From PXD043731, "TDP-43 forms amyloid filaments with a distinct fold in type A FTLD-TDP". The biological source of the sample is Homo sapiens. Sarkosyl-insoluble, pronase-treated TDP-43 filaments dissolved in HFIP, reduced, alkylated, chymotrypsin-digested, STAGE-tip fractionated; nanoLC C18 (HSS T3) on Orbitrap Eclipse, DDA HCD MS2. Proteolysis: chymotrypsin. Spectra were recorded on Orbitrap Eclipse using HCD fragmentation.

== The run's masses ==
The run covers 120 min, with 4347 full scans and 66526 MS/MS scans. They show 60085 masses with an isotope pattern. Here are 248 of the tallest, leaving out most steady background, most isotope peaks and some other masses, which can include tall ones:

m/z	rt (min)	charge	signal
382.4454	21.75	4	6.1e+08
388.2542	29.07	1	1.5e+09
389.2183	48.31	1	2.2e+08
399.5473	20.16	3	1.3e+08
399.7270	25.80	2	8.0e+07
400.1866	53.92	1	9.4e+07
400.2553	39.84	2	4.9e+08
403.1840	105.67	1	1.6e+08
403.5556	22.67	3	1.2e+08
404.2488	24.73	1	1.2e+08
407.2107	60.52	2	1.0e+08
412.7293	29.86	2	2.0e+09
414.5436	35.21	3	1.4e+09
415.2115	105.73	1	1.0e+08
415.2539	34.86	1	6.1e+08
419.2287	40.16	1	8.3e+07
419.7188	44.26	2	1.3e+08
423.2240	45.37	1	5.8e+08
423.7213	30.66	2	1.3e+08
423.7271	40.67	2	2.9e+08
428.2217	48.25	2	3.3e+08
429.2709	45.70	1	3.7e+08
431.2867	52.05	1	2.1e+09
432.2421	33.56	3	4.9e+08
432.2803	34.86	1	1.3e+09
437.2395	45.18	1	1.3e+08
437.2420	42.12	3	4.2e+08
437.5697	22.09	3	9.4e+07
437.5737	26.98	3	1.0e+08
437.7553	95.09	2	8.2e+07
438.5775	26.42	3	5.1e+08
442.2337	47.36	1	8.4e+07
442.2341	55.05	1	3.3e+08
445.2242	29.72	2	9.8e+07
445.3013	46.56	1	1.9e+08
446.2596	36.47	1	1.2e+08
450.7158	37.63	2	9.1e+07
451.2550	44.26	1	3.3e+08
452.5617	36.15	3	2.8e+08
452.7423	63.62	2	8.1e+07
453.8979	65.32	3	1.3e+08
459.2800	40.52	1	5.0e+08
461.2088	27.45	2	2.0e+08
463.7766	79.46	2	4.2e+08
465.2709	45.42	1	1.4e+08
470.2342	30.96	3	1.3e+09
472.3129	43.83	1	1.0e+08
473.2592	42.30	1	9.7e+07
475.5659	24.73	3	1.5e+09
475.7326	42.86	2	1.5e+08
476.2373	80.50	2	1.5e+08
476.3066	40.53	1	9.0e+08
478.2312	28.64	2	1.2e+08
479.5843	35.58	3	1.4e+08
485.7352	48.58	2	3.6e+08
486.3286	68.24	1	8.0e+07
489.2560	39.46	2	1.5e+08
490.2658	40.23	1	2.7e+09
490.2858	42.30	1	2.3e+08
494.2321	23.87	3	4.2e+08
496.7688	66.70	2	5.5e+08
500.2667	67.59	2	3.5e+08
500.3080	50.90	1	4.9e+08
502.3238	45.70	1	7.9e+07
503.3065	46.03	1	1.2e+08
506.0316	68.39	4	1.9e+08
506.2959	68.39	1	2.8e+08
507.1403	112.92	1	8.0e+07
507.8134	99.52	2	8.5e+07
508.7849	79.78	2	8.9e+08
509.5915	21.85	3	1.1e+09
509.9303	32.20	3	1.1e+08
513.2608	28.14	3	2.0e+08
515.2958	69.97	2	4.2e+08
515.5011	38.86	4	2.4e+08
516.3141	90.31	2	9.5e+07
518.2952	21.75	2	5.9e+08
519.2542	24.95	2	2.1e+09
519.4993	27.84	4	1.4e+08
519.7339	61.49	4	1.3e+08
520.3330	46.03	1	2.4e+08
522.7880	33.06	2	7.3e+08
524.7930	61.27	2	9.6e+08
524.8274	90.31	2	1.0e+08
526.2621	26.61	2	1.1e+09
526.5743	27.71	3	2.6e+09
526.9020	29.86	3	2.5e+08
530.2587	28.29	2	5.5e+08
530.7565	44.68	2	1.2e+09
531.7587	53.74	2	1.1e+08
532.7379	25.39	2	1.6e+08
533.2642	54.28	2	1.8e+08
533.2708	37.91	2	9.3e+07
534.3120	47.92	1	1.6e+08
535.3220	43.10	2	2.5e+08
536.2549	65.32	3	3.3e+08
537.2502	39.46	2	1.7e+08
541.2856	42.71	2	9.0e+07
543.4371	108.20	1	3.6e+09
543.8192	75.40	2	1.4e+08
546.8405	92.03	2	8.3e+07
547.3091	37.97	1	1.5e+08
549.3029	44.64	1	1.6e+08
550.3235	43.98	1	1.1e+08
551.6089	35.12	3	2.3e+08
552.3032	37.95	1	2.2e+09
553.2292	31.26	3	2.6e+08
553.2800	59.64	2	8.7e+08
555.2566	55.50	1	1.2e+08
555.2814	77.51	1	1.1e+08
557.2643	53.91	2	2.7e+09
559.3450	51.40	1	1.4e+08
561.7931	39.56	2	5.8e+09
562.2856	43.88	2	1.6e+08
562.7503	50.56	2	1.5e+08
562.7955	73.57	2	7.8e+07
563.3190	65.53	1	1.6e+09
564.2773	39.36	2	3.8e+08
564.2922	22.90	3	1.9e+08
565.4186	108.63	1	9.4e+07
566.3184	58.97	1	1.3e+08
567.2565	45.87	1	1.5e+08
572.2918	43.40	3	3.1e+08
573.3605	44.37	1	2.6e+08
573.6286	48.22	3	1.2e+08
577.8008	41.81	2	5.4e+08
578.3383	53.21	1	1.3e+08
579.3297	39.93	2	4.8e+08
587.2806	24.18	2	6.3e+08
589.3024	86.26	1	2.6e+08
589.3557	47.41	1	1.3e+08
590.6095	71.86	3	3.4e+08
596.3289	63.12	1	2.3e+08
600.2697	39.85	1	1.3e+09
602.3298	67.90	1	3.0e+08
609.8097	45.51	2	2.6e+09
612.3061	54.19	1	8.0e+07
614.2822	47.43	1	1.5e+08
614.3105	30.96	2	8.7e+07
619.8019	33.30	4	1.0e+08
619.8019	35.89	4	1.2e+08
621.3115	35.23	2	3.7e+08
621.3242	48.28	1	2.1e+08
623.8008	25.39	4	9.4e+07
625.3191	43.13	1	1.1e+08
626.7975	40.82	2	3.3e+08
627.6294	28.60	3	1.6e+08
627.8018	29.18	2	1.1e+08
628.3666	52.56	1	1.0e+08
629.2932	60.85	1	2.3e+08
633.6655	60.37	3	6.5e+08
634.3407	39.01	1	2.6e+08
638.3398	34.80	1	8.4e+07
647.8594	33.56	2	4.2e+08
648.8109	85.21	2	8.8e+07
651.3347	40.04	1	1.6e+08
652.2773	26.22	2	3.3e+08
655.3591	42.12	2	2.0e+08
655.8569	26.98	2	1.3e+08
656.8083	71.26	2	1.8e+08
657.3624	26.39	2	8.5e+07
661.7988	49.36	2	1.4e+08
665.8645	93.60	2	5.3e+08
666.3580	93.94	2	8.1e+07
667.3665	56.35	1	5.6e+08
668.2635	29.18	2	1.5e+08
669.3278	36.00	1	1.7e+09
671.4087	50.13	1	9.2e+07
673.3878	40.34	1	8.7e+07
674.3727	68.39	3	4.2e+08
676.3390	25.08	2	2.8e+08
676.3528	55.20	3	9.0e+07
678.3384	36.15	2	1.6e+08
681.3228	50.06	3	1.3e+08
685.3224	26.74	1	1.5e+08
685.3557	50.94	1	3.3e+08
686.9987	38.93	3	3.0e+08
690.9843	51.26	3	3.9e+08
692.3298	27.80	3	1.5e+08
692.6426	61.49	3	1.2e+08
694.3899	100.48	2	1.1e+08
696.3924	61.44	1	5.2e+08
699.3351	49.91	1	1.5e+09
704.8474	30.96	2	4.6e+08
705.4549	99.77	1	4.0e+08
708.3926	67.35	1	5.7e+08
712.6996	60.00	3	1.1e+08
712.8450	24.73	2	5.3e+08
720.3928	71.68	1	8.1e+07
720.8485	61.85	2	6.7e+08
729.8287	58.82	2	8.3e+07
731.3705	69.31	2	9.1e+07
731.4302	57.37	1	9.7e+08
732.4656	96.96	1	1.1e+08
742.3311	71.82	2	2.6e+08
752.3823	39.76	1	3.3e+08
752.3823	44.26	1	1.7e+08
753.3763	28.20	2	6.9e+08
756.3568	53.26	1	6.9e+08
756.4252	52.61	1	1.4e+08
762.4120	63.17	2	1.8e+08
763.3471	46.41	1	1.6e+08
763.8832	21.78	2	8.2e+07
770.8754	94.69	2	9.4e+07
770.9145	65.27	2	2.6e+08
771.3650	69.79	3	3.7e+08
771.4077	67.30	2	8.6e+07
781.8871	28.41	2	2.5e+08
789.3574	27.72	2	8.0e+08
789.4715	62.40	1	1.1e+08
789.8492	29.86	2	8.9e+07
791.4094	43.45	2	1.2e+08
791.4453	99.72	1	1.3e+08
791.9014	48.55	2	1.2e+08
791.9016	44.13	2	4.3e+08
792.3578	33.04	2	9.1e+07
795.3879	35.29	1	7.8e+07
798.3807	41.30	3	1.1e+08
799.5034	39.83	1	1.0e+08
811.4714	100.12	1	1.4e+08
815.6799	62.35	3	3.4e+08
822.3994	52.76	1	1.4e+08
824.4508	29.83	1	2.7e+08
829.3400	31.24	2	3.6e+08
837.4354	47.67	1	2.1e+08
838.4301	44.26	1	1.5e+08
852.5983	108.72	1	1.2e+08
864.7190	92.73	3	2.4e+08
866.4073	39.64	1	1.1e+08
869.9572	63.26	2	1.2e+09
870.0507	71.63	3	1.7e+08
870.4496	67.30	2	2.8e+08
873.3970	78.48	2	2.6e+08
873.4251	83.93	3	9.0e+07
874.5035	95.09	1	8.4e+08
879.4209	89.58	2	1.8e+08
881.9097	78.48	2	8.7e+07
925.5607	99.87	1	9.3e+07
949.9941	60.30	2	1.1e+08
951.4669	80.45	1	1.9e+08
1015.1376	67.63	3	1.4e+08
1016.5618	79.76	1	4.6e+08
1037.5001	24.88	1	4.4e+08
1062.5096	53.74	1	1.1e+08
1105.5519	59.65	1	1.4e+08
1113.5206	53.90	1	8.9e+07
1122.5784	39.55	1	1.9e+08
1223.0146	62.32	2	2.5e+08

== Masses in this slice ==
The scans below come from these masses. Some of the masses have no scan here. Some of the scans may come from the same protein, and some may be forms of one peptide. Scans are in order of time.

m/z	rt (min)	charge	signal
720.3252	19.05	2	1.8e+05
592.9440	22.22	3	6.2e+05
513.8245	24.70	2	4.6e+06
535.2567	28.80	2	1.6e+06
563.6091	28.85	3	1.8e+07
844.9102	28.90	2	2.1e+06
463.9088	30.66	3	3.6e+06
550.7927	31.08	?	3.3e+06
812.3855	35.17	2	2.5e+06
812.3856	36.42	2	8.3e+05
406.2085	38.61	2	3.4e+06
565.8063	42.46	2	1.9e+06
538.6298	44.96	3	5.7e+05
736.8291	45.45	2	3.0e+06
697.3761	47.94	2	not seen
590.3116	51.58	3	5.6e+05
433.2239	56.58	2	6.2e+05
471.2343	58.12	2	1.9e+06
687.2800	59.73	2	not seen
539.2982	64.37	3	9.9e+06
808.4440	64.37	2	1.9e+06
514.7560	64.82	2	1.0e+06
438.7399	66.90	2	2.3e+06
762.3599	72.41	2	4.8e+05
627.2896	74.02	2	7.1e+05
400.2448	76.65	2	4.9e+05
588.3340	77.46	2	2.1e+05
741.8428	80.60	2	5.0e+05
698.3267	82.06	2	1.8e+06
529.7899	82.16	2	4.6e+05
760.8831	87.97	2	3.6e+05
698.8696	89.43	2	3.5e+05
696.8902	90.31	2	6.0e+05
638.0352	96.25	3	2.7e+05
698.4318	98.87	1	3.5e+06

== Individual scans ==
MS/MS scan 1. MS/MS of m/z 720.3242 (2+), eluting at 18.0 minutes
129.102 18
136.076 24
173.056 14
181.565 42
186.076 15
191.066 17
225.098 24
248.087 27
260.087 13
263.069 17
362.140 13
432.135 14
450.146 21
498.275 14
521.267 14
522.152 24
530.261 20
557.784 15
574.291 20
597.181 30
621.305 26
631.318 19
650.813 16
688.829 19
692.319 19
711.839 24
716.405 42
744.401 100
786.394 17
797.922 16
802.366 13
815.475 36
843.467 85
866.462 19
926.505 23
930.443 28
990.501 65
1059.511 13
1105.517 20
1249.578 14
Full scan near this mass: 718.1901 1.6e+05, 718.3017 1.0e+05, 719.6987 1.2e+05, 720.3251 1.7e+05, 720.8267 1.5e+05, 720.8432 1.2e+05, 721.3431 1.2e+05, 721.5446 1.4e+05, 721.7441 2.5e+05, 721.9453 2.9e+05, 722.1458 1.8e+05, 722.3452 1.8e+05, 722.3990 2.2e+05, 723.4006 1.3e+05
What each peak is:
191.066 → y(2)+
248.087 → y(3)+
450.146 → y(5)+
597.181 → y(6)+
574.291 → b(6)+
631.318 → b(7)+
744.401 → b(8)+
843.467 → b(9)+
990.501 → b(10)+
1249.578 → b(13)+
173.056 → y(2)-H2O+
432.135 → y(5)-H2O+
926.505 → b(10)-CH4SO+
716.405 → a(8)+
815.475 → a(9)+
260.087 → internal-DSG
263.069 → internal-M[Oxidation]D
362.140 → internal-VM[Oxidation]D
Putative peptide: ASGRTTGIVM[Oxidation]DSGDG (secure)

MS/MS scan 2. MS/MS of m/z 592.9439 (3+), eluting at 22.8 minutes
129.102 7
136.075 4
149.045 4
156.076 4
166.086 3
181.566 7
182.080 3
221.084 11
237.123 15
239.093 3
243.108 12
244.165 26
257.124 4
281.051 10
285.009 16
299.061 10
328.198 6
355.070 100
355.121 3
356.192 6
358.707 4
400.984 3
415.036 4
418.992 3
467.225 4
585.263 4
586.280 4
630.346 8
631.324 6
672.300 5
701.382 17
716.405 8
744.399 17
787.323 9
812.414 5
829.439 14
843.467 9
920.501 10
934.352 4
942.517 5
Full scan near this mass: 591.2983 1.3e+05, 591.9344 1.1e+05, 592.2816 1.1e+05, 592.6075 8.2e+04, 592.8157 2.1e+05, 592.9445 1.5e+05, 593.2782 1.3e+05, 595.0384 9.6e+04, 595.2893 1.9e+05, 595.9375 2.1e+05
Relative to scan 1, the neutral mass is about 337.18 Da heavier. Recurring here: that scan's b(7)+, b(8)+ and b(9)+. Shifted by that mass: scan 1's y(3)+ to 585.263 (y(6)+ here), y(5)+ to 787.323 (y(8)+ here), y(6)+ to 934.352 (y(9)+ here).
What each peak is:
156.076 → y(1)+
257.124 → y(2)+
356.192 → y(3)+
585.263 → y(6)+
672.300 → y(7)+
787.323 → y(8)+
934.352 → y(9)+
237.123 → b(5)++
631.324 → b(7)+
744.399 → b(8)+
843.467 → b(9)+
716.405 → a(8)+
Putative peptide: ASGRTTGIVM[Oxidation]DSGDGVTH (secure)

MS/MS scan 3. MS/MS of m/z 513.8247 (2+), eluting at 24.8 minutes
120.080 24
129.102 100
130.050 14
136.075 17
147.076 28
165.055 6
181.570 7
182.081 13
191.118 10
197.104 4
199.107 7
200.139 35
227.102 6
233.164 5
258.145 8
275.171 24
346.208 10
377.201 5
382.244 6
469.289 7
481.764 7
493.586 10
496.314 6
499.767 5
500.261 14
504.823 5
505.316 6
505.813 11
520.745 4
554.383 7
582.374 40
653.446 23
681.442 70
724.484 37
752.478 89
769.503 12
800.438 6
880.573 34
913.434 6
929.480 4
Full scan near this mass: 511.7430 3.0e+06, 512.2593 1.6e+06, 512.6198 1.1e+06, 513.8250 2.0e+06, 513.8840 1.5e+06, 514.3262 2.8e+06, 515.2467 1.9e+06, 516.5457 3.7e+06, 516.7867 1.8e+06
What each peak is:
147.076 → y(1)+
275.171 → y(2)+
346.208 → y(3)+
469.289 → b(5)+
582.374 → b(6)+
681.442 → b(7)+
752.478 → b(8)+
880.573 → b(9)+
130.050 → y(1)-NH3+
258.145 → y(2)-NH3+
197.104 → b(2)-NH3+
653.446 → a(7)+
724.484 → a(8)+
504.823 → precursor-H2O++
505.316 → precursor-NH3++
200.139 → internal-AK
Putative peptide: GRLAAIVAKQ (secure)

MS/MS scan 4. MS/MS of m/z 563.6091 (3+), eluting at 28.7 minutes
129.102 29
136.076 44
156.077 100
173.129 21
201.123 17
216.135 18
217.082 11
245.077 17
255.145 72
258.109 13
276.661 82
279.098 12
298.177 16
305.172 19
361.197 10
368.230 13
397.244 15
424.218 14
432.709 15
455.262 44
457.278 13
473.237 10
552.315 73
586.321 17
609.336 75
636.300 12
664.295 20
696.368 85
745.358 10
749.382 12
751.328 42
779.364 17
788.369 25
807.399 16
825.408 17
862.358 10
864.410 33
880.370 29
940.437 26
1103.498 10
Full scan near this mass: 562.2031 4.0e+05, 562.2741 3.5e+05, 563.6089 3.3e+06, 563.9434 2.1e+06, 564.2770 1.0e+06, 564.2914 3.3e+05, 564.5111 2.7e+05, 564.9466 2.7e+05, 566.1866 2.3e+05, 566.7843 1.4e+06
What each peak is:
156.077 → y(1)+
255.145 → y(2)+
368.230 → y(3)+
455.262 → y(4)+
552.315 → y(5)+
276.661 → y(5)++
609.336 → y(6)+
305.172 → y(6)++
696.368 → y(7)+
825.408 → y(8)+
940.437 → y(9)+
1103.498 → y(10)+
788.369 → y(14)++
201.123 → b(2)+
457.278 → b(4)+
586.321 → b(5)+
749.382 → b(6)+
864.410 → b(7)+
432.709 → b(7)++
807.399 → y(8)-H2O+
779.364 → y(14)-H2O++
173.129 → a(2)+
216.135 → internal-SK
217.082 → internal-ES
245.077 → internal-DE
258.109 → internal-QE
279.098 → internal-YD
298.177 → internal-PSI
397.244 → internal-PSIV
473.237 → internal-SKQE
136.076 → immonium Y
Putative peptide: ISKQEYDESGPSIVH (secure)

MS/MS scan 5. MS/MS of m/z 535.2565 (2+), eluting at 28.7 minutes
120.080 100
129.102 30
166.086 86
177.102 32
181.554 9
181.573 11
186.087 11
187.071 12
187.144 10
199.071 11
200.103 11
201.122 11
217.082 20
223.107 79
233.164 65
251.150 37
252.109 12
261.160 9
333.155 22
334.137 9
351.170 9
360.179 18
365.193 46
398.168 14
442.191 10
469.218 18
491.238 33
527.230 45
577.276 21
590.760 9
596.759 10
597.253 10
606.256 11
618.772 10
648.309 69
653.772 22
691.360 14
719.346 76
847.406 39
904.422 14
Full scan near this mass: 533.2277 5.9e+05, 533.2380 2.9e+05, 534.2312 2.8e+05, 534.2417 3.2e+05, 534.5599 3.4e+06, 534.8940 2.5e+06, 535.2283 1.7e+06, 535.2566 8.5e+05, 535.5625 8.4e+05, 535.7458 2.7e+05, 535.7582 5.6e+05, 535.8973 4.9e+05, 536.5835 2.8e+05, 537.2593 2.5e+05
What each peak is:
166.086 → y(1)+
223.107 → y(2)+
351.170 → y(3)+
251.150 → b(2)+
365.193 → b(3)+
577.276 → b(5)+
648.309 → b(6)+
719.346 → b(7)+
360.179 → b(7)++
847.406 → b(8)+
904.422 → b(9)+
333.155 → y(3)-H2O+
334.137 → y(3)-NH3+
186.087 → internal-QG
187.071 → internal-DA
200.103 → internal-AQ
252.109 → internal-HN
398.168 → internal-NPDA
120.080 → immonium F
Putative peptide: LHNPDAAQGF (secure)

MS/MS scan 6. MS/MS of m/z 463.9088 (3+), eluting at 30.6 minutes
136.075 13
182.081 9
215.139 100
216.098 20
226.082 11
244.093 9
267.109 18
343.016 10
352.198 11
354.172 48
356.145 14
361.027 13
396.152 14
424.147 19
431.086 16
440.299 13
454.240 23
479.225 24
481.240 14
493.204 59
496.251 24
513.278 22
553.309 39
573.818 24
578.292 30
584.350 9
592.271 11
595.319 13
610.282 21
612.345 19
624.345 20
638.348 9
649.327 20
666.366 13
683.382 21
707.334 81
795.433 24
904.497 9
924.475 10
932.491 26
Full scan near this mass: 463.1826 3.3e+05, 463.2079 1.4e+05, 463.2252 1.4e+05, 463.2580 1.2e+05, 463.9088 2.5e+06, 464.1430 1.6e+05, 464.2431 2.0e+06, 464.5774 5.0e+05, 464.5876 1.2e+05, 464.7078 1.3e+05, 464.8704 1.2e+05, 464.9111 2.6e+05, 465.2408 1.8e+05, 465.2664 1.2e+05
What each peak is:
215.139 → y(2)+
352.198 → y(3)+
481.240 → y(4)+
610.282 → y(5)+
707.334 → y(6)+
354.172 → y(6)++
573.818 → y(10)++
244.093 → b(2)+
513.278 → b(4)+
612.345 → b(5)+
683.382 → b(6)+
592.271 → y(5)-H2O+
226.082 → b(2)-H2O+
496.251 → b(4)-NH3+
595.319 → b(5)-NH3+
216.098 → a(2)+
584.350 → a(5)+
267.109 → internal-EH
356.145 → internal-PEE
396.152 → internal-EEH
440.299 → internal-LRVA
493.204 → internal-PEEH
Putative peptide: NELRVAPEEHPV (secure)

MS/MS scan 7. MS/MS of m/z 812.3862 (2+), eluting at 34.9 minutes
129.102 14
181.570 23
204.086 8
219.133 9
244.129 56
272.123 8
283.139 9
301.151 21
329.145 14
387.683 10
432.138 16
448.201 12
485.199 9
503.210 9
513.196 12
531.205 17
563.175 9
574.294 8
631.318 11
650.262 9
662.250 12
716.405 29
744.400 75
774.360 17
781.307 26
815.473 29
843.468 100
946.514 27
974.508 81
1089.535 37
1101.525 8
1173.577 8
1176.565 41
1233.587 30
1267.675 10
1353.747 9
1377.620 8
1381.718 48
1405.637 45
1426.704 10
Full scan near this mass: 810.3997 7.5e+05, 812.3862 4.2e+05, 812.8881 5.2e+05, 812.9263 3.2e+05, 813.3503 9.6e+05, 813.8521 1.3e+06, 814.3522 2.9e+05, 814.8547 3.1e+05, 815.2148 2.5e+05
Compared with scan 2, this peptide measures about 153.05 Da lighter. Recurring here: scan 2's b(7)+, b(8)+ and b(9)+. Moved by the same mass: scan 2's y(9)+ to 781.307 (y(8)+ here).
What each peak is:
219.133 → y(2)+
448.201 → y(5)+
650.262 → y(7)+
781.307 → y(8)+
574.294 → b(6)+
631.318 → b(7)+
744.400 → b(8)+
843.468 → b(9)+
974.508 → b(10)+
1089.535 → b(11)+
1176.565 → b(12)+
1233.587 → b(13)+
1405.637 → b(15)+
716.405 → a(8)+
815.473 → a(9)+
946.514 → a(10)+
272.123 → internal-DGV
329.145 → internal-GDGV
Putative peptide: ASGRTTGIVMDSGDGVT (secure)

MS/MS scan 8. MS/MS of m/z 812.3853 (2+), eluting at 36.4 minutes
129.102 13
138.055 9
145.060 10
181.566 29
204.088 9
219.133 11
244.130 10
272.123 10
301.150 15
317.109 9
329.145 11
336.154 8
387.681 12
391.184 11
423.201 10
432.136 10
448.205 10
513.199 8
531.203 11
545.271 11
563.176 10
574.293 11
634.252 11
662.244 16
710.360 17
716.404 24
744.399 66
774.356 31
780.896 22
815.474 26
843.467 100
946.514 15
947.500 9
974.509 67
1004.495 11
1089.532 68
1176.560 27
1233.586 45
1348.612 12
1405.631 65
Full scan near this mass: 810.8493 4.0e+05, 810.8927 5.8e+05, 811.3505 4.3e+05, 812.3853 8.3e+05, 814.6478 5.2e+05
Same precursor as scan 7. The peaks in common include that scan's b(9)+, b(10)+, b(11)+, b(12)+, b(13)+, b(15)+, y(2)+ and y(5)+.
What each peak is:
219.133 → y(2)+
391.184 → y(4)+
448.205 → y(5)+
574.293 → b(6)+
744.399 → b(8)+
843.467 → b(9)+
974.509 → b(10)+
1089.532 → b(11)+
545.271 → b(11)++
1176.560 → b(12)+
1233.586 → b(13)+
1348.612 → b(14)+
1405.631 → b(15)+
716.404 → a(8)+
815.474 → a(9)+
946.514 → a(10)+
145.060 → internal-SG
272.123 → internal-DGV
317.109 → internal-SGDG
329.145 → internal-GDGV
Putative peptide: ASGRTTGIVMDSGDGVT (secure)

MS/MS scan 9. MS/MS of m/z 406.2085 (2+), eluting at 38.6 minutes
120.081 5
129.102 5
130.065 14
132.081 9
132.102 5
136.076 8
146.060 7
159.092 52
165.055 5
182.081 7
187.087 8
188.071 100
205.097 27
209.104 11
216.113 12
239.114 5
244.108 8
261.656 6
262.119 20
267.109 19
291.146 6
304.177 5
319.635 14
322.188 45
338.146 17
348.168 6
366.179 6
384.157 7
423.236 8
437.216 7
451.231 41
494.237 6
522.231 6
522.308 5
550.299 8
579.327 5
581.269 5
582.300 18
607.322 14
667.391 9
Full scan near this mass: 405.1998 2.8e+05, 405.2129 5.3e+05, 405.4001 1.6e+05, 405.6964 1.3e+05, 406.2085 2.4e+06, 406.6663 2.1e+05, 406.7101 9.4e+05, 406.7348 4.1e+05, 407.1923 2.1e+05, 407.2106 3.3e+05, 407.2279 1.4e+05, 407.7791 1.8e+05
What each peak is:
205.097 → y(1)+
262.119 → y(2)+
322.188 → b(3)+
451.231 → b(4)+
550.299 → b(5)+
607.322 → b(6)+
187.087 → y(1)-H2O+
244.108 → y(2)-H2O+
304.177 → b(3)-H2O+
423.236 → a(4)+
522.308 → a(5)+
579.327 → a(6)+
338.146 → internal-AHE
348.168 → internal-HEV-H2O
366.179 → internal-HEV
437.216 → internal-AHEV
159.092 → immonium W
Putative peptide: LAHEVGW (uncertain); else AHELVGW (uncertain)

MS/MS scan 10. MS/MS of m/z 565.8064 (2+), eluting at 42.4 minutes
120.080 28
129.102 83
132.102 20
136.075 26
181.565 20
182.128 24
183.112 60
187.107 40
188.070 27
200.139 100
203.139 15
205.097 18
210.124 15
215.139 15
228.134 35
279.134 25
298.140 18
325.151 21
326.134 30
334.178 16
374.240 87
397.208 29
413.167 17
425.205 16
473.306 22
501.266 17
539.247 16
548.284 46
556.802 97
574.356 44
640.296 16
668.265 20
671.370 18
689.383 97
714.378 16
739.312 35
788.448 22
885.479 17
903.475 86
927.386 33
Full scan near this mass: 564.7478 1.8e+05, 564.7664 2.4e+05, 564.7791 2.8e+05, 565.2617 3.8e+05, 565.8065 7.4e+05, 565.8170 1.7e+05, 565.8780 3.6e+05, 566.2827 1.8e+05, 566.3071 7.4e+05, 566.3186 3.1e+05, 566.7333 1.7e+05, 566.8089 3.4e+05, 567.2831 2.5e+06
What each peak is:
132.102 → y(1)+
374.240 → y(4)+
473.306 → y(5)+
574.356 → y(6)+
689.383 → y(7)+
788.448 → y(8)+
903.475 → y(9)+
228.134 → b(2)+
885.479 → b(8)+
671.370 → y(7)-H2O+
210.124 → b(2)-H2O+
325.151 → b(3)-H2O+
326.134 → b(3)-NH3+
425.205 → b(4)-NH3+
539.247 → b(5)-H2O+
640.296 → b(6)-H2O+
200.139 → a(2)+
556.802 → precursor-H2O++
Putative peptide: QVDVDTVKGGL (secure)

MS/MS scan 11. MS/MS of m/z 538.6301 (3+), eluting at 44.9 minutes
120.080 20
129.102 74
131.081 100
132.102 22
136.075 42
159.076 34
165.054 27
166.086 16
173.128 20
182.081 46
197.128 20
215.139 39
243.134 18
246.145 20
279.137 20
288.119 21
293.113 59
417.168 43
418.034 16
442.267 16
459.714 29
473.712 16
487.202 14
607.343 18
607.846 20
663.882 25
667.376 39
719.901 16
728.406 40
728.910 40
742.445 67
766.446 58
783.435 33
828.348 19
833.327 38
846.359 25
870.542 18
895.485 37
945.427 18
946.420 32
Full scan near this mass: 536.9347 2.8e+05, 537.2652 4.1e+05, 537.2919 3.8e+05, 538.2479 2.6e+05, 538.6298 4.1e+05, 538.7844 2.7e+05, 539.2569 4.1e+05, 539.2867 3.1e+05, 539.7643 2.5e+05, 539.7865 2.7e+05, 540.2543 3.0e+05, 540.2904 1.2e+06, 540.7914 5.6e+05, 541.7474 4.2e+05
What each peak is:
132.102 → y(1)+
246.145 → y(2)+
742.445 → y(7)+
870.542 → y(8)+
607.343 → y(11)++
663.882 → y(12)++
728.406 → y(13)++
159.076 → b(2)+
288.119 → b(3)+
131.081 → a(2)+
487.202 → internal-EIED
607.846 → y(11)++ M+1
728.910 → y(13)++ M+1
Putative peptide: SAEIEDVKPAKTVNI (secure)

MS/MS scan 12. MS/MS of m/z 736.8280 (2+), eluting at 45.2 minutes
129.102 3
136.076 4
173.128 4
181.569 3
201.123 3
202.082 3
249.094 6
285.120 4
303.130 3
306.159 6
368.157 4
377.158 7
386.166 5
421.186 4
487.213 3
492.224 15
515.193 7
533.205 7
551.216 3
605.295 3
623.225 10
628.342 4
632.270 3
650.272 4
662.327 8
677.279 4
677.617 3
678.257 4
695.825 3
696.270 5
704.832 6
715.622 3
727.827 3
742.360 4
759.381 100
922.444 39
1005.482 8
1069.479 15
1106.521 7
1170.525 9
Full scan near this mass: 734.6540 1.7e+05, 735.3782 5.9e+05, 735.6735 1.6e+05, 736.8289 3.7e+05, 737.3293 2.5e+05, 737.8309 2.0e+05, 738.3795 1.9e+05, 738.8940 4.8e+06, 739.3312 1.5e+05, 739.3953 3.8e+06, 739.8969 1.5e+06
What each peak is:
306.159 → y(2)+
421.186 → y(3)+
492.224 → y(4)+
662.327 → y(6)+
759.381 → y(7)+
922.444 → y(8)+
1069.479 → y(9)+
1170.525 → y(10)+
202.082 → b(3)+
303.130 → b(4)+
551.216 → b(6)+
742.360 → y(7)-NH3+
1005.482 → y(9)-CH4SO+
1106.521 → y(10)-CH4SO+
285.120 → b(4)-H2O+
386.166 → b(5)-H2O+
487.213 → b(6)-CH4SO+
533.205 → b(6)-H2O+
650.272 → b(7)-CH4SO+
696.270 → b(7)-H2O+
704.832 → precursor-CH4SO++
727.827 → precursor-H2O++
136.076 → immonium Y
Putative peptide: SGGTTM[Oxidation]YPGIADRM (secure)

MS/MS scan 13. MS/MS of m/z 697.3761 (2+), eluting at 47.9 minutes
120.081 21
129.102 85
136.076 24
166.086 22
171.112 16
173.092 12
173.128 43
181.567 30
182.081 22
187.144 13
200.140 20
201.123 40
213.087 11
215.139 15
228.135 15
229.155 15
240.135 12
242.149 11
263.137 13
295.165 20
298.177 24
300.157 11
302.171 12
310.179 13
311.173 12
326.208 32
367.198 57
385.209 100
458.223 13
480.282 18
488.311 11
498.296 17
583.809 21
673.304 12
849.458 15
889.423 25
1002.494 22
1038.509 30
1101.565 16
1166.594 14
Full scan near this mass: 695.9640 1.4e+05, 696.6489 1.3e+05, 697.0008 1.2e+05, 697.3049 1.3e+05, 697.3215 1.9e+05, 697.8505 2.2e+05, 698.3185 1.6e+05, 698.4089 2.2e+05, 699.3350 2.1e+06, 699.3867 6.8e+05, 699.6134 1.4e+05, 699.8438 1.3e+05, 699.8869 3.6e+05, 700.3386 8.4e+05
What each peak is: -
Putative peptide: not identified

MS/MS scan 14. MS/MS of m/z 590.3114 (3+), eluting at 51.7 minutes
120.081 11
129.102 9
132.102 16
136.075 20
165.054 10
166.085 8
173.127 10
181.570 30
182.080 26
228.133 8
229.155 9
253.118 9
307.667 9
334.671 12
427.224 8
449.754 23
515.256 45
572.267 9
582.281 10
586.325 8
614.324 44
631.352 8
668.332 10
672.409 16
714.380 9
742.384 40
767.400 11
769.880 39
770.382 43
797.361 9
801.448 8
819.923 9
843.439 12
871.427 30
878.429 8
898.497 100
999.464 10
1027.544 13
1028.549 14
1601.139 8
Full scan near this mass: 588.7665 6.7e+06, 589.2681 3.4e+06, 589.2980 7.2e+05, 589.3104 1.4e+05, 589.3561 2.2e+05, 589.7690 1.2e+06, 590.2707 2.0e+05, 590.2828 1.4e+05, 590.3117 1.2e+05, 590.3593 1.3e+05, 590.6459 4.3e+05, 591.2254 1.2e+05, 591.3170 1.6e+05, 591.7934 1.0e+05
What each peak is:
132.102 → y(1)+
672.409 → y(6)+
801.448 → y(7)+
898.497 → y(8)+
449.754 → y(8)++
1027.544 → y(9)+
515.256 → b(5)+
614.324 → b(6)+
307.667 → b(6)++
742.384 → b(7)+
871.427 → b(8)+
769.880 → b(14)++
228.133 → internal-VQ
668.332 → internal-PELRGD
770.382 → b(14)++ M+1
1028.549 → y(9)+ M+1
Putative peptide: TRAGEVQEPELRGDVL (secure)

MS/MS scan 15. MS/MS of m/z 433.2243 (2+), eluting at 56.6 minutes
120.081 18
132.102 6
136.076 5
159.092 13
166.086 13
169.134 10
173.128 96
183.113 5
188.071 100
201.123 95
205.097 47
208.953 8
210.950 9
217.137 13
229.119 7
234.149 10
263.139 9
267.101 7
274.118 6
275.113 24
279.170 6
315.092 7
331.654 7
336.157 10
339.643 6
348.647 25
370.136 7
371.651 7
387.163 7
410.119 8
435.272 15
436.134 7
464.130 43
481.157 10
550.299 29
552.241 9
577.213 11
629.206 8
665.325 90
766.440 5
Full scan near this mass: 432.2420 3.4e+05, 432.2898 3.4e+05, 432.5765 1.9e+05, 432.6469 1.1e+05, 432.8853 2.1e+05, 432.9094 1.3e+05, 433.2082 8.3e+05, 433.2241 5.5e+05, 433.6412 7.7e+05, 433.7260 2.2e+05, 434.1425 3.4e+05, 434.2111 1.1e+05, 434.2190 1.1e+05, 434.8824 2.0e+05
What each peak is:
132.102 → y(1)+
279.170 → y(2)+
435.272 → y(3)+
550.299 → y(4)+
665.325 → y(5)+
201.123 → b(2)+
183.113 → b(2)-H2O+
173.128 → a(2)+
229.119 → internal-LD
387.163 → internal-DDR
120.081 → immonium F
Putative peptide: SLDDRFL (probable)

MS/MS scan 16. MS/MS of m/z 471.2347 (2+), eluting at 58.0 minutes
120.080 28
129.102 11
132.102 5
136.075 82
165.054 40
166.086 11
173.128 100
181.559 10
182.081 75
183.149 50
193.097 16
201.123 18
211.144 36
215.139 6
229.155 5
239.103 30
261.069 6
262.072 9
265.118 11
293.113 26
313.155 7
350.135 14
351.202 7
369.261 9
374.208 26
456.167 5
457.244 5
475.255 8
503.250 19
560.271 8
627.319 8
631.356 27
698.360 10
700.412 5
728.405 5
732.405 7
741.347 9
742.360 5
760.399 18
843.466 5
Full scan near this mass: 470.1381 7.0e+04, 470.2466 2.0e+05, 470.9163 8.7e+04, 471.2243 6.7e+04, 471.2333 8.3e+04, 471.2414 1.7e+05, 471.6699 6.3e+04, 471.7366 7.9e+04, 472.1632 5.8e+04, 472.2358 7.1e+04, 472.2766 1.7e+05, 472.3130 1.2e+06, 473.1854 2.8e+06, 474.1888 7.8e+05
What each peak is:
182.081 → y(1)+
239.103 → y(2)+
741.347 → y(6)+
201.123 → b(2)+
350.135 → y(3)-H2O+
173.128 → a(2)+
183.149 → internal-PI-CO
211.144 → internal-PI
265.118 → internal-YE-CO
293.113 → internal-YE
374.208 → internal-PIY
503.250 → internal-PIYE
560.271 → internal-PIYEG
136.075 → immonium Y
Putative peptide: TVPIYEGY (favoured)

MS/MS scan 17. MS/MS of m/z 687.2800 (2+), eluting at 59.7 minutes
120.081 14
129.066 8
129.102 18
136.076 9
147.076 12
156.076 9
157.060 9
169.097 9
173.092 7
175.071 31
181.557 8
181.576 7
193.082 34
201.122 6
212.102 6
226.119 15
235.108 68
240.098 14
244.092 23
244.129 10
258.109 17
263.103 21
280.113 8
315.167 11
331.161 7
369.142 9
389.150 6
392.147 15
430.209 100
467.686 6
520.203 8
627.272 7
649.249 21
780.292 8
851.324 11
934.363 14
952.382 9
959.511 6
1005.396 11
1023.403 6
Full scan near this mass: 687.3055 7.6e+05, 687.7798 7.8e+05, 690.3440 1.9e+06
What each peak is:
193.082 → y(2)+
280.113 → y(3)+
263.103 → b(2)+
392.147 → b(3)+
520.203 → b(4)+
649.249 → b(5)+
780.292 → b(6)+
851.324 → b(7)+
952.382 → b(8)+
1023.403 → b(9)+
175.071 → y(2)-H2O+
934.363 → b(8)-H2O+
1005.396 → b(9)-H2O+
235.108 → a(2)+
173.092 → internal-AT
226.119 → internal-ATA-H2O
240.098 → internal-EQ-H2O
244.129 → internal-ATA
258.109 → internal-EQ
315.167 → internal-ATAA
331.161 → internal-TAAS
389.150 → internal-QEM
120.081 → immonium F
Putative peptide: DFEQEMATAASSS (secure)

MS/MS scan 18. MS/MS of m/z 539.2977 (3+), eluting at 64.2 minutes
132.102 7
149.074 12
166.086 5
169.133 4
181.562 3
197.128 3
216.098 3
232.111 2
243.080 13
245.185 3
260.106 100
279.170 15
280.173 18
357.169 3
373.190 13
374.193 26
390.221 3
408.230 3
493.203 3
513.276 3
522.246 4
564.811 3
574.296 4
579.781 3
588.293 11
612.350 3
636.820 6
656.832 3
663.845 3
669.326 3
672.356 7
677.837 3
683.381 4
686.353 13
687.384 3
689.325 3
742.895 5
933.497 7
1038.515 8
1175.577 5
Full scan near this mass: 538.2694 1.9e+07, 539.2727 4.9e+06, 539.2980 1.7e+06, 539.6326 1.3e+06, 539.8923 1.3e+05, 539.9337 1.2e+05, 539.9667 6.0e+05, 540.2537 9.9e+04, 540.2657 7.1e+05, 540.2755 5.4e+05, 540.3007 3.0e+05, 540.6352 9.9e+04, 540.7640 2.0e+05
Compared with scan 6, this peptide measures about 226.17 Da heavier. Shared peaks include that scan's b(4)+, b(5)+ and b(6)+. Shifted by that mass: scan 6's y(6)+ to 933.497 (y(8)+ here).
What each peak is:
132.102 → y(1)+
245.185 → y(2)+
933.497 → y(8)+
513.276 → b(4)+
612.350 → b(5)+
683.381 → b(6)+
1038.515 → b(9)+
1175.577 → b(10)+
588.293 → b(10)++
636.820 → b(11)++
686.353 → b(12)++
742.895 → b(13)++
579.781 → b(10)-NH3++
677.837 → b(12)-NH3++
216.098 → a(2)+
493.203 → internal-PEEH
689.325 → internal-PEEHPV
Putative peptide: NELRVAPEEHPVLL (secure)

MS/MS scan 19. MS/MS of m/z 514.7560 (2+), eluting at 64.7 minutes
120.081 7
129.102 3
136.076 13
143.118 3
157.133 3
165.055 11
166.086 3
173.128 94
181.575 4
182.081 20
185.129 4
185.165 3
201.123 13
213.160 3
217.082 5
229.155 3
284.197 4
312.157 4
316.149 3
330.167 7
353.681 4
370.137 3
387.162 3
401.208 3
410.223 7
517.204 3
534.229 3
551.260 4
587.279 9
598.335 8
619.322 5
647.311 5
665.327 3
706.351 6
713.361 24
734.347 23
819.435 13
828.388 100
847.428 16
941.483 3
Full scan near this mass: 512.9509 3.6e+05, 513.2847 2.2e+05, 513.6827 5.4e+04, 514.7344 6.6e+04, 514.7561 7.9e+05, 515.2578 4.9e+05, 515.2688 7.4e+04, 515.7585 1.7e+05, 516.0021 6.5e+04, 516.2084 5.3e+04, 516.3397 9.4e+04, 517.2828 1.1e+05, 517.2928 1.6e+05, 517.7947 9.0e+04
Against scan 15, the neutral mass is about 163.06 Da heavier. The peaks in common include scan 15's b(2)+. Shifted by that mass: scan 15's y(3)+ to 598.335 (y(4)+ here), y(4)+ to 713.361 (y(5)+ here), y(5)+ to 828.388 (y(6)+ here).
What each peak is:
182.081 → y(1)+
598.335 → y(4)+
713.361 → y(5)+
828.388 → y(6)+
201.123 → b(2)+
316.149 → b(3)+
587.279 → b(5)+
734.347 → b(6)+
847.428 → b(7)+
173.128 → a(2)+
706.351 → a(6)+
819.435 → a(7)+
387.162 → internal-DDR
534.229 → internal-DDRF
120.081 → immonium F
136.076 → immonium Y
Putative peptide: SLDDRFLY (secure)

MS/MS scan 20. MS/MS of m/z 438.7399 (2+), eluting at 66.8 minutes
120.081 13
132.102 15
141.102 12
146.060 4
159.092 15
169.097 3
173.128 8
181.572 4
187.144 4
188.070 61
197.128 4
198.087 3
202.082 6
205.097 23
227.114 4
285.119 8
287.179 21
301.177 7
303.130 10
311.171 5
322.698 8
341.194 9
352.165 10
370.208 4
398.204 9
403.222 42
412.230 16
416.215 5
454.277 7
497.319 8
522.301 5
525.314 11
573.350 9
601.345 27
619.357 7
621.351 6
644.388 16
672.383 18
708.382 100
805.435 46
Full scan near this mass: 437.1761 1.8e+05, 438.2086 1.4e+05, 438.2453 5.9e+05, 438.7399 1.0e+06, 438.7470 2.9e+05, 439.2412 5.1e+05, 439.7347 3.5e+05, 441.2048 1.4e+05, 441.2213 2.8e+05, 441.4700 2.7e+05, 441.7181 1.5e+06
What each peak is:
205.097 → y(1)+
352.165 → y(2)+
621.351 → y(4)+
708.382 → y(5)+
805.435 → y(6)+
403.222 → y(6)++
169.097 → b(2)+
412.230 → b(4)+
525.314 → b(5)+
672.383 → b(6)+
141.102 → a(2)+
497.319 → a(5)+
644.388 → a(6)+
341.194 → internal-PSR
454.277 → internal-PSRI
601.345 → internal-PSRIF
120.081 → immonium F
159.092 → immonium W
Putative peptide: APSRIFW (secure)

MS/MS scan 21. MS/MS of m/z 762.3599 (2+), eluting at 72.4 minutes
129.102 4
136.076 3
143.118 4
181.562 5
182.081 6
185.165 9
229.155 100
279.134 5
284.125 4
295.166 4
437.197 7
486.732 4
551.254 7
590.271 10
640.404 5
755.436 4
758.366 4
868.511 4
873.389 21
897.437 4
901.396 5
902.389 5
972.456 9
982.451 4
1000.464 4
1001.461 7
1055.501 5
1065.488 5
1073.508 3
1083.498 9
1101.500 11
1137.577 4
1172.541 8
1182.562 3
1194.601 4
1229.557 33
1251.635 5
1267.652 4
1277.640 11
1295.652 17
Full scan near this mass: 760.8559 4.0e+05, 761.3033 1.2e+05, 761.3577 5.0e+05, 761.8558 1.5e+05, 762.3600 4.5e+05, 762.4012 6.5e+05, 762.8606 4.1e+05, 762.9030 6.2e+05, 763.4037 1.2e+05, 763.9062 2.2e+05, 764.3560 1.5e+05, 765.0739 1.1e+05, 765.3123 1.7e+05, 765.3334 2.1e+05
What each peak is:
182.081 → y(1)+
295.166 → y(2)+
590.271 → b(5)+
758.366 → b(7)+
873.389 → b(8)+
437.197 → b(8)++
972.456 → b(9)+
486.732 → b(9)++
1101.500 → b(10)+
551.254 → b(10)++
1172.541 → b(11)+
1229.557 → b(12)+
1083.498 → b(10)-H2O+
1073.508 → a(10)+
284.125 → internal-PAD
136.076 → immonium Y
Putative peptide: RDGFNPADVEAGLY (secure)

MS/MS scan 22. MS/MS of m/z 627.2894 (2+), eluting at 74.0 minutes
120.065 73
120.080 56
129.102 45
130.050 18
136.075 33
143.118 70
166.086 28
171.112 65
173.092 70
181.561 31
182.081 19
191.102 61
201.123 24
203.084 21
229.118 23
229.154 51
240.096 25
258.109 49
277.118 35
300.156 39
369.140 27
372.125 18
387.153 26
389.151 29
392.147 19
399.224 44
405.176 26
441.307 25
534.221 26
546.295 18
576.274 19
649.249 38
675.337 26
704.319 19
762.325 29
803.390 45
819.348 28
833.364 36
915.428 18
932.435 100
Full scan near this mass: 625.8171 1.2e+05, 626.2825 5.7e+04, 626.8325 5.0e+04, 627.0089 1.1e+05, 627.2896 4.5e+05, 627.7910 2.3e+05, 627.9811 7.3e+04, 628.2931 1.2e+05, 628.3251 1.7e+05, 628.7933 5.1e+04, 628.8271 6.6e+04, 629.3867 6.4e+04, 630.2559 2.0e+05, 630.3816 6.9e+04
What each peak is:
120.065 → y(1)+
191.102 → y(2)+
171.112 → b(2)+
399.224 → b(4)+
546.295 → b(5)+
675.337 → b(6)+
803.390 → b(7)+
932.435 → b(8)+
173.092 → y(2)-H2O+
143.118 → a(2)+
201.123 → internal-LD-CO
203.084 → internal-MA
229.118 → internal-LD
240.096 → internal-EQ-H2O
258.109 → internal-EQ
277.118 → internal-FE
300.156 → internal-ALD
369.140 → internal-EQE-H2O
387.153 → internal-EQE
389.151 → internal-QEM
392.147 → internal-DFE
405.176 → internal-FEQ
534.221 → internal-FEQE
120.080 → immonium F
Putative peptide: VALDFEQEMAT (secure)

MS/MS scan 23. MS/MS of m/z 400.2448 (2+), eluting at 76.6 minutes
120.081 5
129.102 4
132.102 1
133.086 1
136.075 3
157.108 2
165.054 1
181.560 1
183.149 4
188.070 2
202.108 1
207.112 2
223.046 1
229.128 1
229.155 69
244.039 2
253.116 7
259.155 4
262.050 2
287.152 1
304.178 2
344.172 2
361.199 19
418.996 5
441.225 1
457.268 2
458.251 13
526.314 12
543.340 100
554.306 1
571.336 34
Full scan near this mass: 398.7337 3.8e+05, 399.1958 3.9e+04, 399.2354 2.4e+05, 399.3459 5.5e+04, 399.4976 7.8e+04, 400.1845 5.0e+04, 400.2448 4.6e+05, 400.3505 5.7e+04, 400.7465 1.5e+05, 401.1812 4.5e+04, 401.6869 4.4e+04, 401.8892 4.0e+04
What each peak is:
132.102 → y(1)+
229.155 → y(2)+
304.178 → b(2)+
361.199 → b(3)+
458.251 → b(4)+
571.336 → b(5)+
287.152 → b(2)-NH3+
344.172 → b(3)-NH3+
441.225 → b(4)-NH3+
554.306 → b(5)-NH3+
543.340 → a(5)+
120.081 → immonium F
Putative peptide: RFGPIPL (secure)

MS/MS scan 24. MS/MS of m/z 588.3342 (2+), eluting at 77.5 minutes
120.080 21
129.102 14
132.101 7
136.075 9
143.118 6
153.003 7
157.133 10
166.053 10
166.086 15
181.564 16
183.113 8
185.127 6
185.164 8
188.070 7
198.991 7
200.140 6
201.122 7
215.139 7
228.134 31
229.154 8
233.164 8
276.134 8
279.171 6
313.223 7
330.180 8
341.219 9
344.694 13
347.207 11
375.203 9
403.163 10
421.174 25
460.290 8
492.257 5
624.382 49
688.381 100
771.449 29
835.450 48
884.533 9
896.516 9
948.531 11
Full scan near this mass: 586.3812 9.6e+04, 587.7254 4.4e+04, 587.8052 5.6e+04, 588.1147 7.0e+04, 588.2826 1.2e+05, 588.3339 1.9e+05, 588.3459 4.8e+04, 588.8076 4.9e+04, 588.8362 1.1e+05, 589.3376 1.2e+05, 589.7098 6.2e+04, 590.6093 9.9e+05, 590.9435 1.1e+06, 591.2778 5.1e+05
What each peak is:
166.053 → y(1)+
492.257 → y(4)+
688.381 → y(6)+
344.694 → y(6)++
835.450 → y(7)+
948.531 → y(8)+
228.134 → b(3)+
341.219 → b(4)+
215.139 → y(2)-CH4SO+
624.382 → y(6)-CH4SO+
771.449 → y(7)-CH4SO+
884.533 → y(8)-CH4SO+
200.140 → a(3)+
313.223 → a(4)+
120.080 → immonium F
Putative peptide: AGVIFPVGRLM[Oxidation] (probable)

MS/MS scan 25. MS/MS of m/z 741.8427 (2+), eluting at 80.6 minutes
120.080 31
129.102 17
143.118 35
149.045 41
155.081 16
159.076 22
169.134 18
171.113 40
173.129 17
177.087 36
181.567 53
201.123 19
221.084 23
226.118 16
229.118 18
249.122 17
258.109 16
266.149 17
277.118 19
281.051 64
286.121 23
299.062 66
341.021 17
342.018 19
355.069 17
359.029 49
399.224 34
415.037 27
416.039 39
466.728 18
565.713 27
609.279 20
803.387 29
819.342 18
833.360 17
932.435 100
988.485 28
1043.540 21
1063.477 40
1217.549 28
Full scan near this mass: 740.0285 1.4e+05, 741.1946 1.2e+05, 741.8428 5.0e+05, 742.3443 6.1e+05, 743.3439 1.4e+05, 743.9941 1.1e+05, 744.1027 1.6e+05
Relative to scan 22, this peptide measures about 229.11 Da heavier. Recurring here: that scan's b(2)+, b(4)+, b(7)+ and b(8)+.
What each peak is:
177.087 → y(2)+
171.113 → b(2)+
399.224 → b(4)+
803.387 → b(7)+
932.435 → b(8)+
1063.477 → b(9)+
159.076 → y(2)-H2O+
1217.549 → b(11)-H2O+
143.118 → a(2)+
120.080 → immonium F
Putative peptide: VALDFEQEMATAAS (probable)

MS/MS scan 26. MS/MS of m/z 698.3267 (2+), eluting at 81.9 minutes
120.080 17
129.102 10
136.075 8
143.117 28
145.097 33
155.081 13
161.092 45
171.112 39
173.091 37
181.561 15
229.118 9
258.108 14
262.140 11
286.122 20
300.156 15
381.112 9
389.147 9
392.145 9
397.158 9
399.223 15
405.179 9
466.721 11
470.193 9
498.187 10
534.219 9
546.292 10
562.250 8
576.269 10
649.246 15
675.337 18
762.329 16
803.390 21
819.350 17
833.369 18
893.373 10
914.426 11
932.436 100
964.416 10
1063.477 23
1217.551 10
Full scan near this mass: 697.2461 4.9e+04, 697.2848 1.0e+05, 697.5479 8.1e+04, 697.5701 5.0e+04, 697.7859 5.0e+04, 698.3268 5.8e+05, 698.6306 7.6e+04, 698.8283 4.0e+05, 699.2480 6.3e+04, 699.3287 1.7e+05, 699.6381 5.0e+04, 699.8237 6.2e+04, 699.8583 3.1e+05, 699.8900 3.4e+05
Against scan 25, this peptide measures about 87.03 Da lighter. Shared peaks include that scan's b(2)+, b(4)+, b(7)+, b(8)+ and b(9)+.
What each peak is:
161.092 → y(2)+
262.140 → y(3)+
171.112 → b(2)+
399.223 → b(4)+
546.292 → b(5)+
675.337 → b(6)+
803.390 → b(7)+
932.436 → b(8)+
1063.477 → b(9)+
914.426 → b(8)-H2O+
1217.551 → b(11)-H2O+
143.117 → a(2)+
145.097 → internal-AT-CO
155.081 → internal-AT-H2O
173.091 → internal-AT
229.118 → internal-LD
258.108 → internal-EQ
300.156 → internal-ALD
389.147 → internal-QEM
392.145 → internal-DFE
405.179 → internal-FEQ
534.219 → internal-FEQE
120.080 → immonium F
Putative peptide: VALDFEQEMATAA (secure)

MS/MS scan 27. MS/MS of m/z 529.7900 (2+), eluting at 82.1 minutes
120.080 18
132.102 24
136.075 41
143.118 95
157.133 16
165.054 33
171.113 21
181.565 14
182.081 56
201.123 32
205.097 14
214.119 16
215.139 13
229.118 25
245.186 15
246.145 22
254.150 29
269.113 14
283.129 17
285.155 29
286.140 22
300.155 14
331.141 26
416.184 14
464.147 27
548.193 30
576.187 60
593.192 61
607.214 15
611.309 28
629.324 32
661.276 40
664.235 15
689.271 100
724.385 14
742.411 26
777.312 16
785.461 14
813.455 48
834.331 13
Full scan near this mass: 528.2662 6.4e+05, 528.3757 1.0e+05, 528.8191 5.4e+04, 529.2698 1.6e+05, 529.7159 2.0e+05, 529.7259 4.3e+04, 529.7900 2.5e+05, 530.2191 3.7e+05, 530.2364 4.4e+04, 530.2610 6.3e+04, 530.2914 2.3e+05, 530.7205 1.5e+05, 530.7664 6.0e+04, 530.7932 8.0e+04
What each peak is:
132.102 → y(1)+
246.145 → y(2)+
171.113 → b(2)+
229.118 → y(2)-NH3+
300.155 → y(3)-NH3+
254.150 → b(3)-H2O+
611.309 → b(6)-H2O+
724.385 → b(7)-H2O+
143.118 → a(2)+
Putative peptide: LGTVEELANL (secure)

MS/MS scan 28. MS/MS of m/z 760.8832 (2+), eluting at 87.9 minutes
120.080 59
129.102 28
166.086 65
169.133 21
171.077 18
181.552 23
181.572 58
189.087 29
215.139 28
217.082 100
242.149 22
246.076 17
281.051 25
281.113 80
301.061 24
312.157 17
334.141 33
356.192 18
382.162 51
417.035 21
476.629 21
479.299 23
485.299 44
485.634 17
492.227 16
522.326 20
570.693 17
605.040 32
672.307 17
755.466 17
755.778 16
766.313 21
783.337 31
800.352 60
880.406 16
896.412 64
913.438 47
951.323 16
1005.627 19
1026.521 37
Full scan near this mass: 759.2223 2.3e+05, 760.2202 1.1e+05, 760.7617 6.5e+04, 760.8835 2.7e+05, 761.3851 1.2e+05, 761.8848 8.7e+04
What each peak is:
166.086 → y(1)+
281.113 → y(2)+
382.162 → y(3)+
242.149 → b(3)+
356.192 → b(4)+
800.352 → b(8)+
913.438 → b(9)+
1026.521 → b(10)+
896.412 → b(9)-NH3+
189.087 → internal-TD-CO
215.139 → internal-IT
217.082 → internal-TD
120.080 → immonium F
Putative peptide: AAVNSNNEIIITDF (secure)

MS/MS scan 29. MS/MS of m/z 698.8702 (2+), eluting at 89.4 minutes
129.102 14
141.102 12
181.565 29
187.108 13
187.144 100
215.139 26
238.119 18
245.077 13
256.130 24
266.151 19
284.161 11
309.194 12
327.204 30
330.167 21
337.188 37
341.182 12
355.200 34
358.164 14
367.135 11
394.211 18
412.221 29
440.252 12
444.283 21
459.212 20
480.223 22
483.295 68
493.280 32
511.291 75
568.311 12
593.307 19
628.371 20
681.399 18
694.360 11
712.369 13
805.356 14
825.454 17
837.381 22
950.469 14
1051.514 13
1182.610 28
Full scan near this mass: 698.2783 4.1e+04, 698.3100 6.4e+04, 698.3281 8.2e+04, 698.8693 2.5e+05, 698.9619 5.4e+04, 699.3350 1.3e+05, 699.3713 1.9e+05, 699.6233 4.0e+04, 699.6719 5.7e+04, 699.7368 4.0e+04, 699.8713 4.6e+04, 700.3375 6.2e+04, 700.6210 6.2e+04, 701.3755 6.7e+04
What each peak is:
483.295 → y(4)+
712.369 → y(6)+
825.454 → y(7)+
1182.610 → y(10)+
215.139 → b(2)+
330.167 → b(3)+
459.212 → b(4)+
1051.514 → b(9)+
694.360 → y(6)-H2O+
187.144 → a(2)+
358.164 → internal-LDE
480.223 → internal-IDNH
Putative peptide: TLDEIIDNHITL (secure)

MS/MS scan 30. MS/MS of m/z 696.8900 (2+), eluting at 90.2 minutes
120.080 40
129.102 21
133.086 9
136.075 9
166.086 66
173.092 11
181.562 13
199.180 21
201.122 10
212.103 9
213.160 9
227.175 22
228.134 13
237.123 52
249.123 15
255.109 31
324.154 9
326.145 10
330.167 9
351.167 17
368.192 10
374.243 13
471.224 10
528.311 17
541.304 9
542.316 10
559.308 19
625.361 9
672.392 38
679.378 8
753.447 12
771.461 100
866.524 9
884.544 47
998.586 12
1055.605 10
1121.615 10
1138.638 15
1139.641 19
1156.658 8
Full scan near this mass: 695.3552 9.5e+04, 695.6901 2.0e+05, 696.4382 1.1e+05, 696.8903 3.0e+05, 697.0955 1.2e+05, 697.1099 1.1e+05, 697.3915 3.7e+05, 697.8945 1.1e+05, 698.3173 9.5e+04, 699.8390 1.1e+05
What each peak is:
166.086 → y(1)+
237.123 → y(2)+
559.308 → b(5)+
672.392 → b(6)+
771.461 → b(7)+
884.544 → b(8)+
998.586 → b(9)+
1055.605 → b(10)+
528.311 → b(10)++
1156.658 → b(11)+
753.447 → b(7)-H2O+
1138.638 → b(11)-H2O+
173.092 → internal-TA
213.160 → internal-IV
228.134 → internal-LN
330.167 → internal-ITD
120.080 → immonium F
1139.641 → b(11)-H2O+ M+1
Putative peptide: KTITDIVLNGTAF (secure)

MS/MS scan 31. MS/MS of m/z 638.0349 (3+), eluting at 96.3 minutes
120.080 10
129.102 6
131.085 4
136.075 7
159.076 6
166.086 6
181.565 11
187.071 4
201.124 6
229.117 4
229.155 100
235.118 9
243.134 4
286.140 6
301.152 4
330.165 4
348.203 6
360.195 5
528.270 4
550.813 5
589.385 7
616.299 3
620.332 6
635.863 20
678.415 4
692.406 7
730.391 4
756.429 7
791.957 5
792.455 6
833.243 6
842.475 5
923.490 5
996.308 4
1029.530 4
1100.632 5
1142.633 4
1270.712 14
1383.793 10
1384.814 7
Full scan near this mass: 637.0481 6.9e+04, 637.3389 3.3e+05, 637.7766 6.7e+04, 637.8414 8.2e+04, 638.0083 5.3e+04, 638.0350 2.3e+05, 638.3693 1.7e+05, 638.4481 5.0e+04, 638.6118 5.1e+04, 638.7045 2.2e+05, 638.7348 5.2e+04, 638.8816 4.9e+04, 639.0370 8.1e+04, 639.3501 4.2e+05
What each peak is:
229.155 → y(2)+
589.385 → b(5)+
550.813 → b(10)++
1270.712 → b(12)+
635.863 → b(12)++
1383.793 → b(13)+
692.406 → b(13)++
756.429 → b(14)++
791.957 → b(15)++
842.475 → b(16)++
201.124 → internal-DL-CO
229.117 → internal-DL
235.118 → internal-PH
243.134 → internal-LE
286.140 → internal-DLG
301.152 → internal-QAT
348.203 → internal-LPH
792.455 → b(15)++ M+1
Putative peptide: KLPHLPGLEDLGIQATPL (probable)

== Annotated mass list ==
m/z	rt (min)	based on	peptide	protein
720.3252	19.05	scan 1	ASGRTTGIVM[Oxidation]DSGDG	ACTG1 (or a close relative)
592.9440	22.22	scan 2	ASGRTTGIVM[Oxidation]DSGDGVTH	ACTG1 (or a close relative)
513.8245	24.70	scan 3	GRLAAIVAKQ	RPL13A
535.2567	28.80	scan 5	LHNPDAAQGF	SELENBP1
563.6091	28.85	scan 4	ISKQEYDESGPSIVH	ACTG1 (or a close relative)
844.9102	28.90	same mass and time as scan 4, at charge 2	ISKQEYDESGPSIVH	ACTG1 (or a close relative)
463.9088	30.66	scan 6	NELRVAPEEHPV	ACTG1 (or a close relative)
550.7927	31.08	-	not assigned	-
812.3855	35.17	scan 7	ASGRTTGIVMDSGDGVT	ACTG1 (or a close relative)
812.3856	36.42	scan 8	ASGRTTGIVMDSGDGVT	ACTG1 (or a close relative)
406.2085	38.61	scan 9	LAHEVGW (uncertain)	RPL13A, if the peptide is right
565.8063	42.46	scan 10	QVDVDTVKGGL	SELENBP1
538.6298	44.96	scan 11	SAEIEDVKPAKTVNI	NDUFA9
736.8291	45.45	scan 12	SGGTTM[Oxidation]YPGIADRM	ACTG1 (or a close relative)
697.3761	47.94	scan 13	not assigned	-
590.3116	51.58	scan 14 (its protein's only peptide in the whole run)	TRAGEVQEPELRGDVL	AZGP1 (rests on one peptide)
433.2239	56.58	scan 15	SLDDRFL	SELENBP1
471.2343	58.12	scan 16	TVPIYEGY (uncertain)	ACTG1 (or a close relative), if the peptide is right
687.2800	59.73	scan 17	DFEQEMATAASSS	ACTG1 (or a close relative)
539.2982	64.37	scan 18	NELRVAPEEHPVLL	ACTG1 (or a close relative)
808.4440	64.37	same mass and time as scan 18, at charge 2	NELRVAPEEHPVLL	ACTG1 (or a close relative)
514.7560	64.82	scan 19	SLDDRFLY	SELENBP1
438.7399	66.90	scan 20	APSRIFW	RPL13A
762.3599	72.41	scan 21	RDGFNPADVEAGLY	SELENBP1
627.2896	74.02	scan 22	VALDFEQEMAT	ACTG1 (or a close relative)
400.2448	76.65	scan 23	RFGPIPL	NDUFA9
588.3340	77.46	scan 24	AGVIFPVGRLM[Oxidation]	-
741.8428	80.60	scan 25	VALDFEQEMATAAS	ACTG1 (or a close relative)
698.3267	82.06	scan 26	VALDFEQEMATAA	ACTG1 (or a close relative)
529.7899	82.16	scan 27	LGTVEELANL	DECR1
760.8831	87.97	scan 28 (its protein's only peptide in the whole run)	AAVNSNNEIIITDF	TRIM2 (rests on one peptide)
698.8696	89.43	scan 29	TLDEIIDNHITL	WASHC4
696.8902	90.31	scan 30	KTITDIVLNGTAF	DECR1
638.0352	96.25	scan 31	KLPHLPGLEDLGIQATPL	NDUFA9
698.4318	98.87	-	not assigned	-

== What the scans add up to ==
- Scans 1, 2, 4, 6, 7, 8, 12, 17, 18, 22, 25 and 26: 11 peptides of Actin, cytoplasmic 2 (ACTG1, P63261). These scans cover residues 92-105, 144-161, 219-234, 300-313 and 357-371 of its 375 residues. Each could also come from a close relative. Scan 16 may belong here too.
- Scans 3 and 20: 2 peptides of Large ribosomal subunit protein uL13 (RPL13A, P40429). These scans cover residues 17-26 and 75-81 of its 203 residues. Scan 9 may belong here too.
- Scans 5, 10, 15, 19 and 21: 5 peptides of Methanethiol oxidase (SELENBP1, Q13228). These scans cover residues 211-224, 256-265, 316-323 and 426-436 of its 472 residues.
- Scans 11, 23 and 31: 3 peptides of NADH dehydrogenase [ubiquinone] 1 alpha subcomplex subunit 9, mitochondrial (NDUFA9, Q16795). These scans cover residues 222-228, 328-345 and 363-377 of its 377 residues.
- Scans 27 and 30: 2 peptides of 2,4-dienoyl-CoA reductase [(3E)-enoyl-CoA-producing], mitochondrial (DECR1, Q16698). These scans cover residues 162-174 and 271-280 of its 335 residues.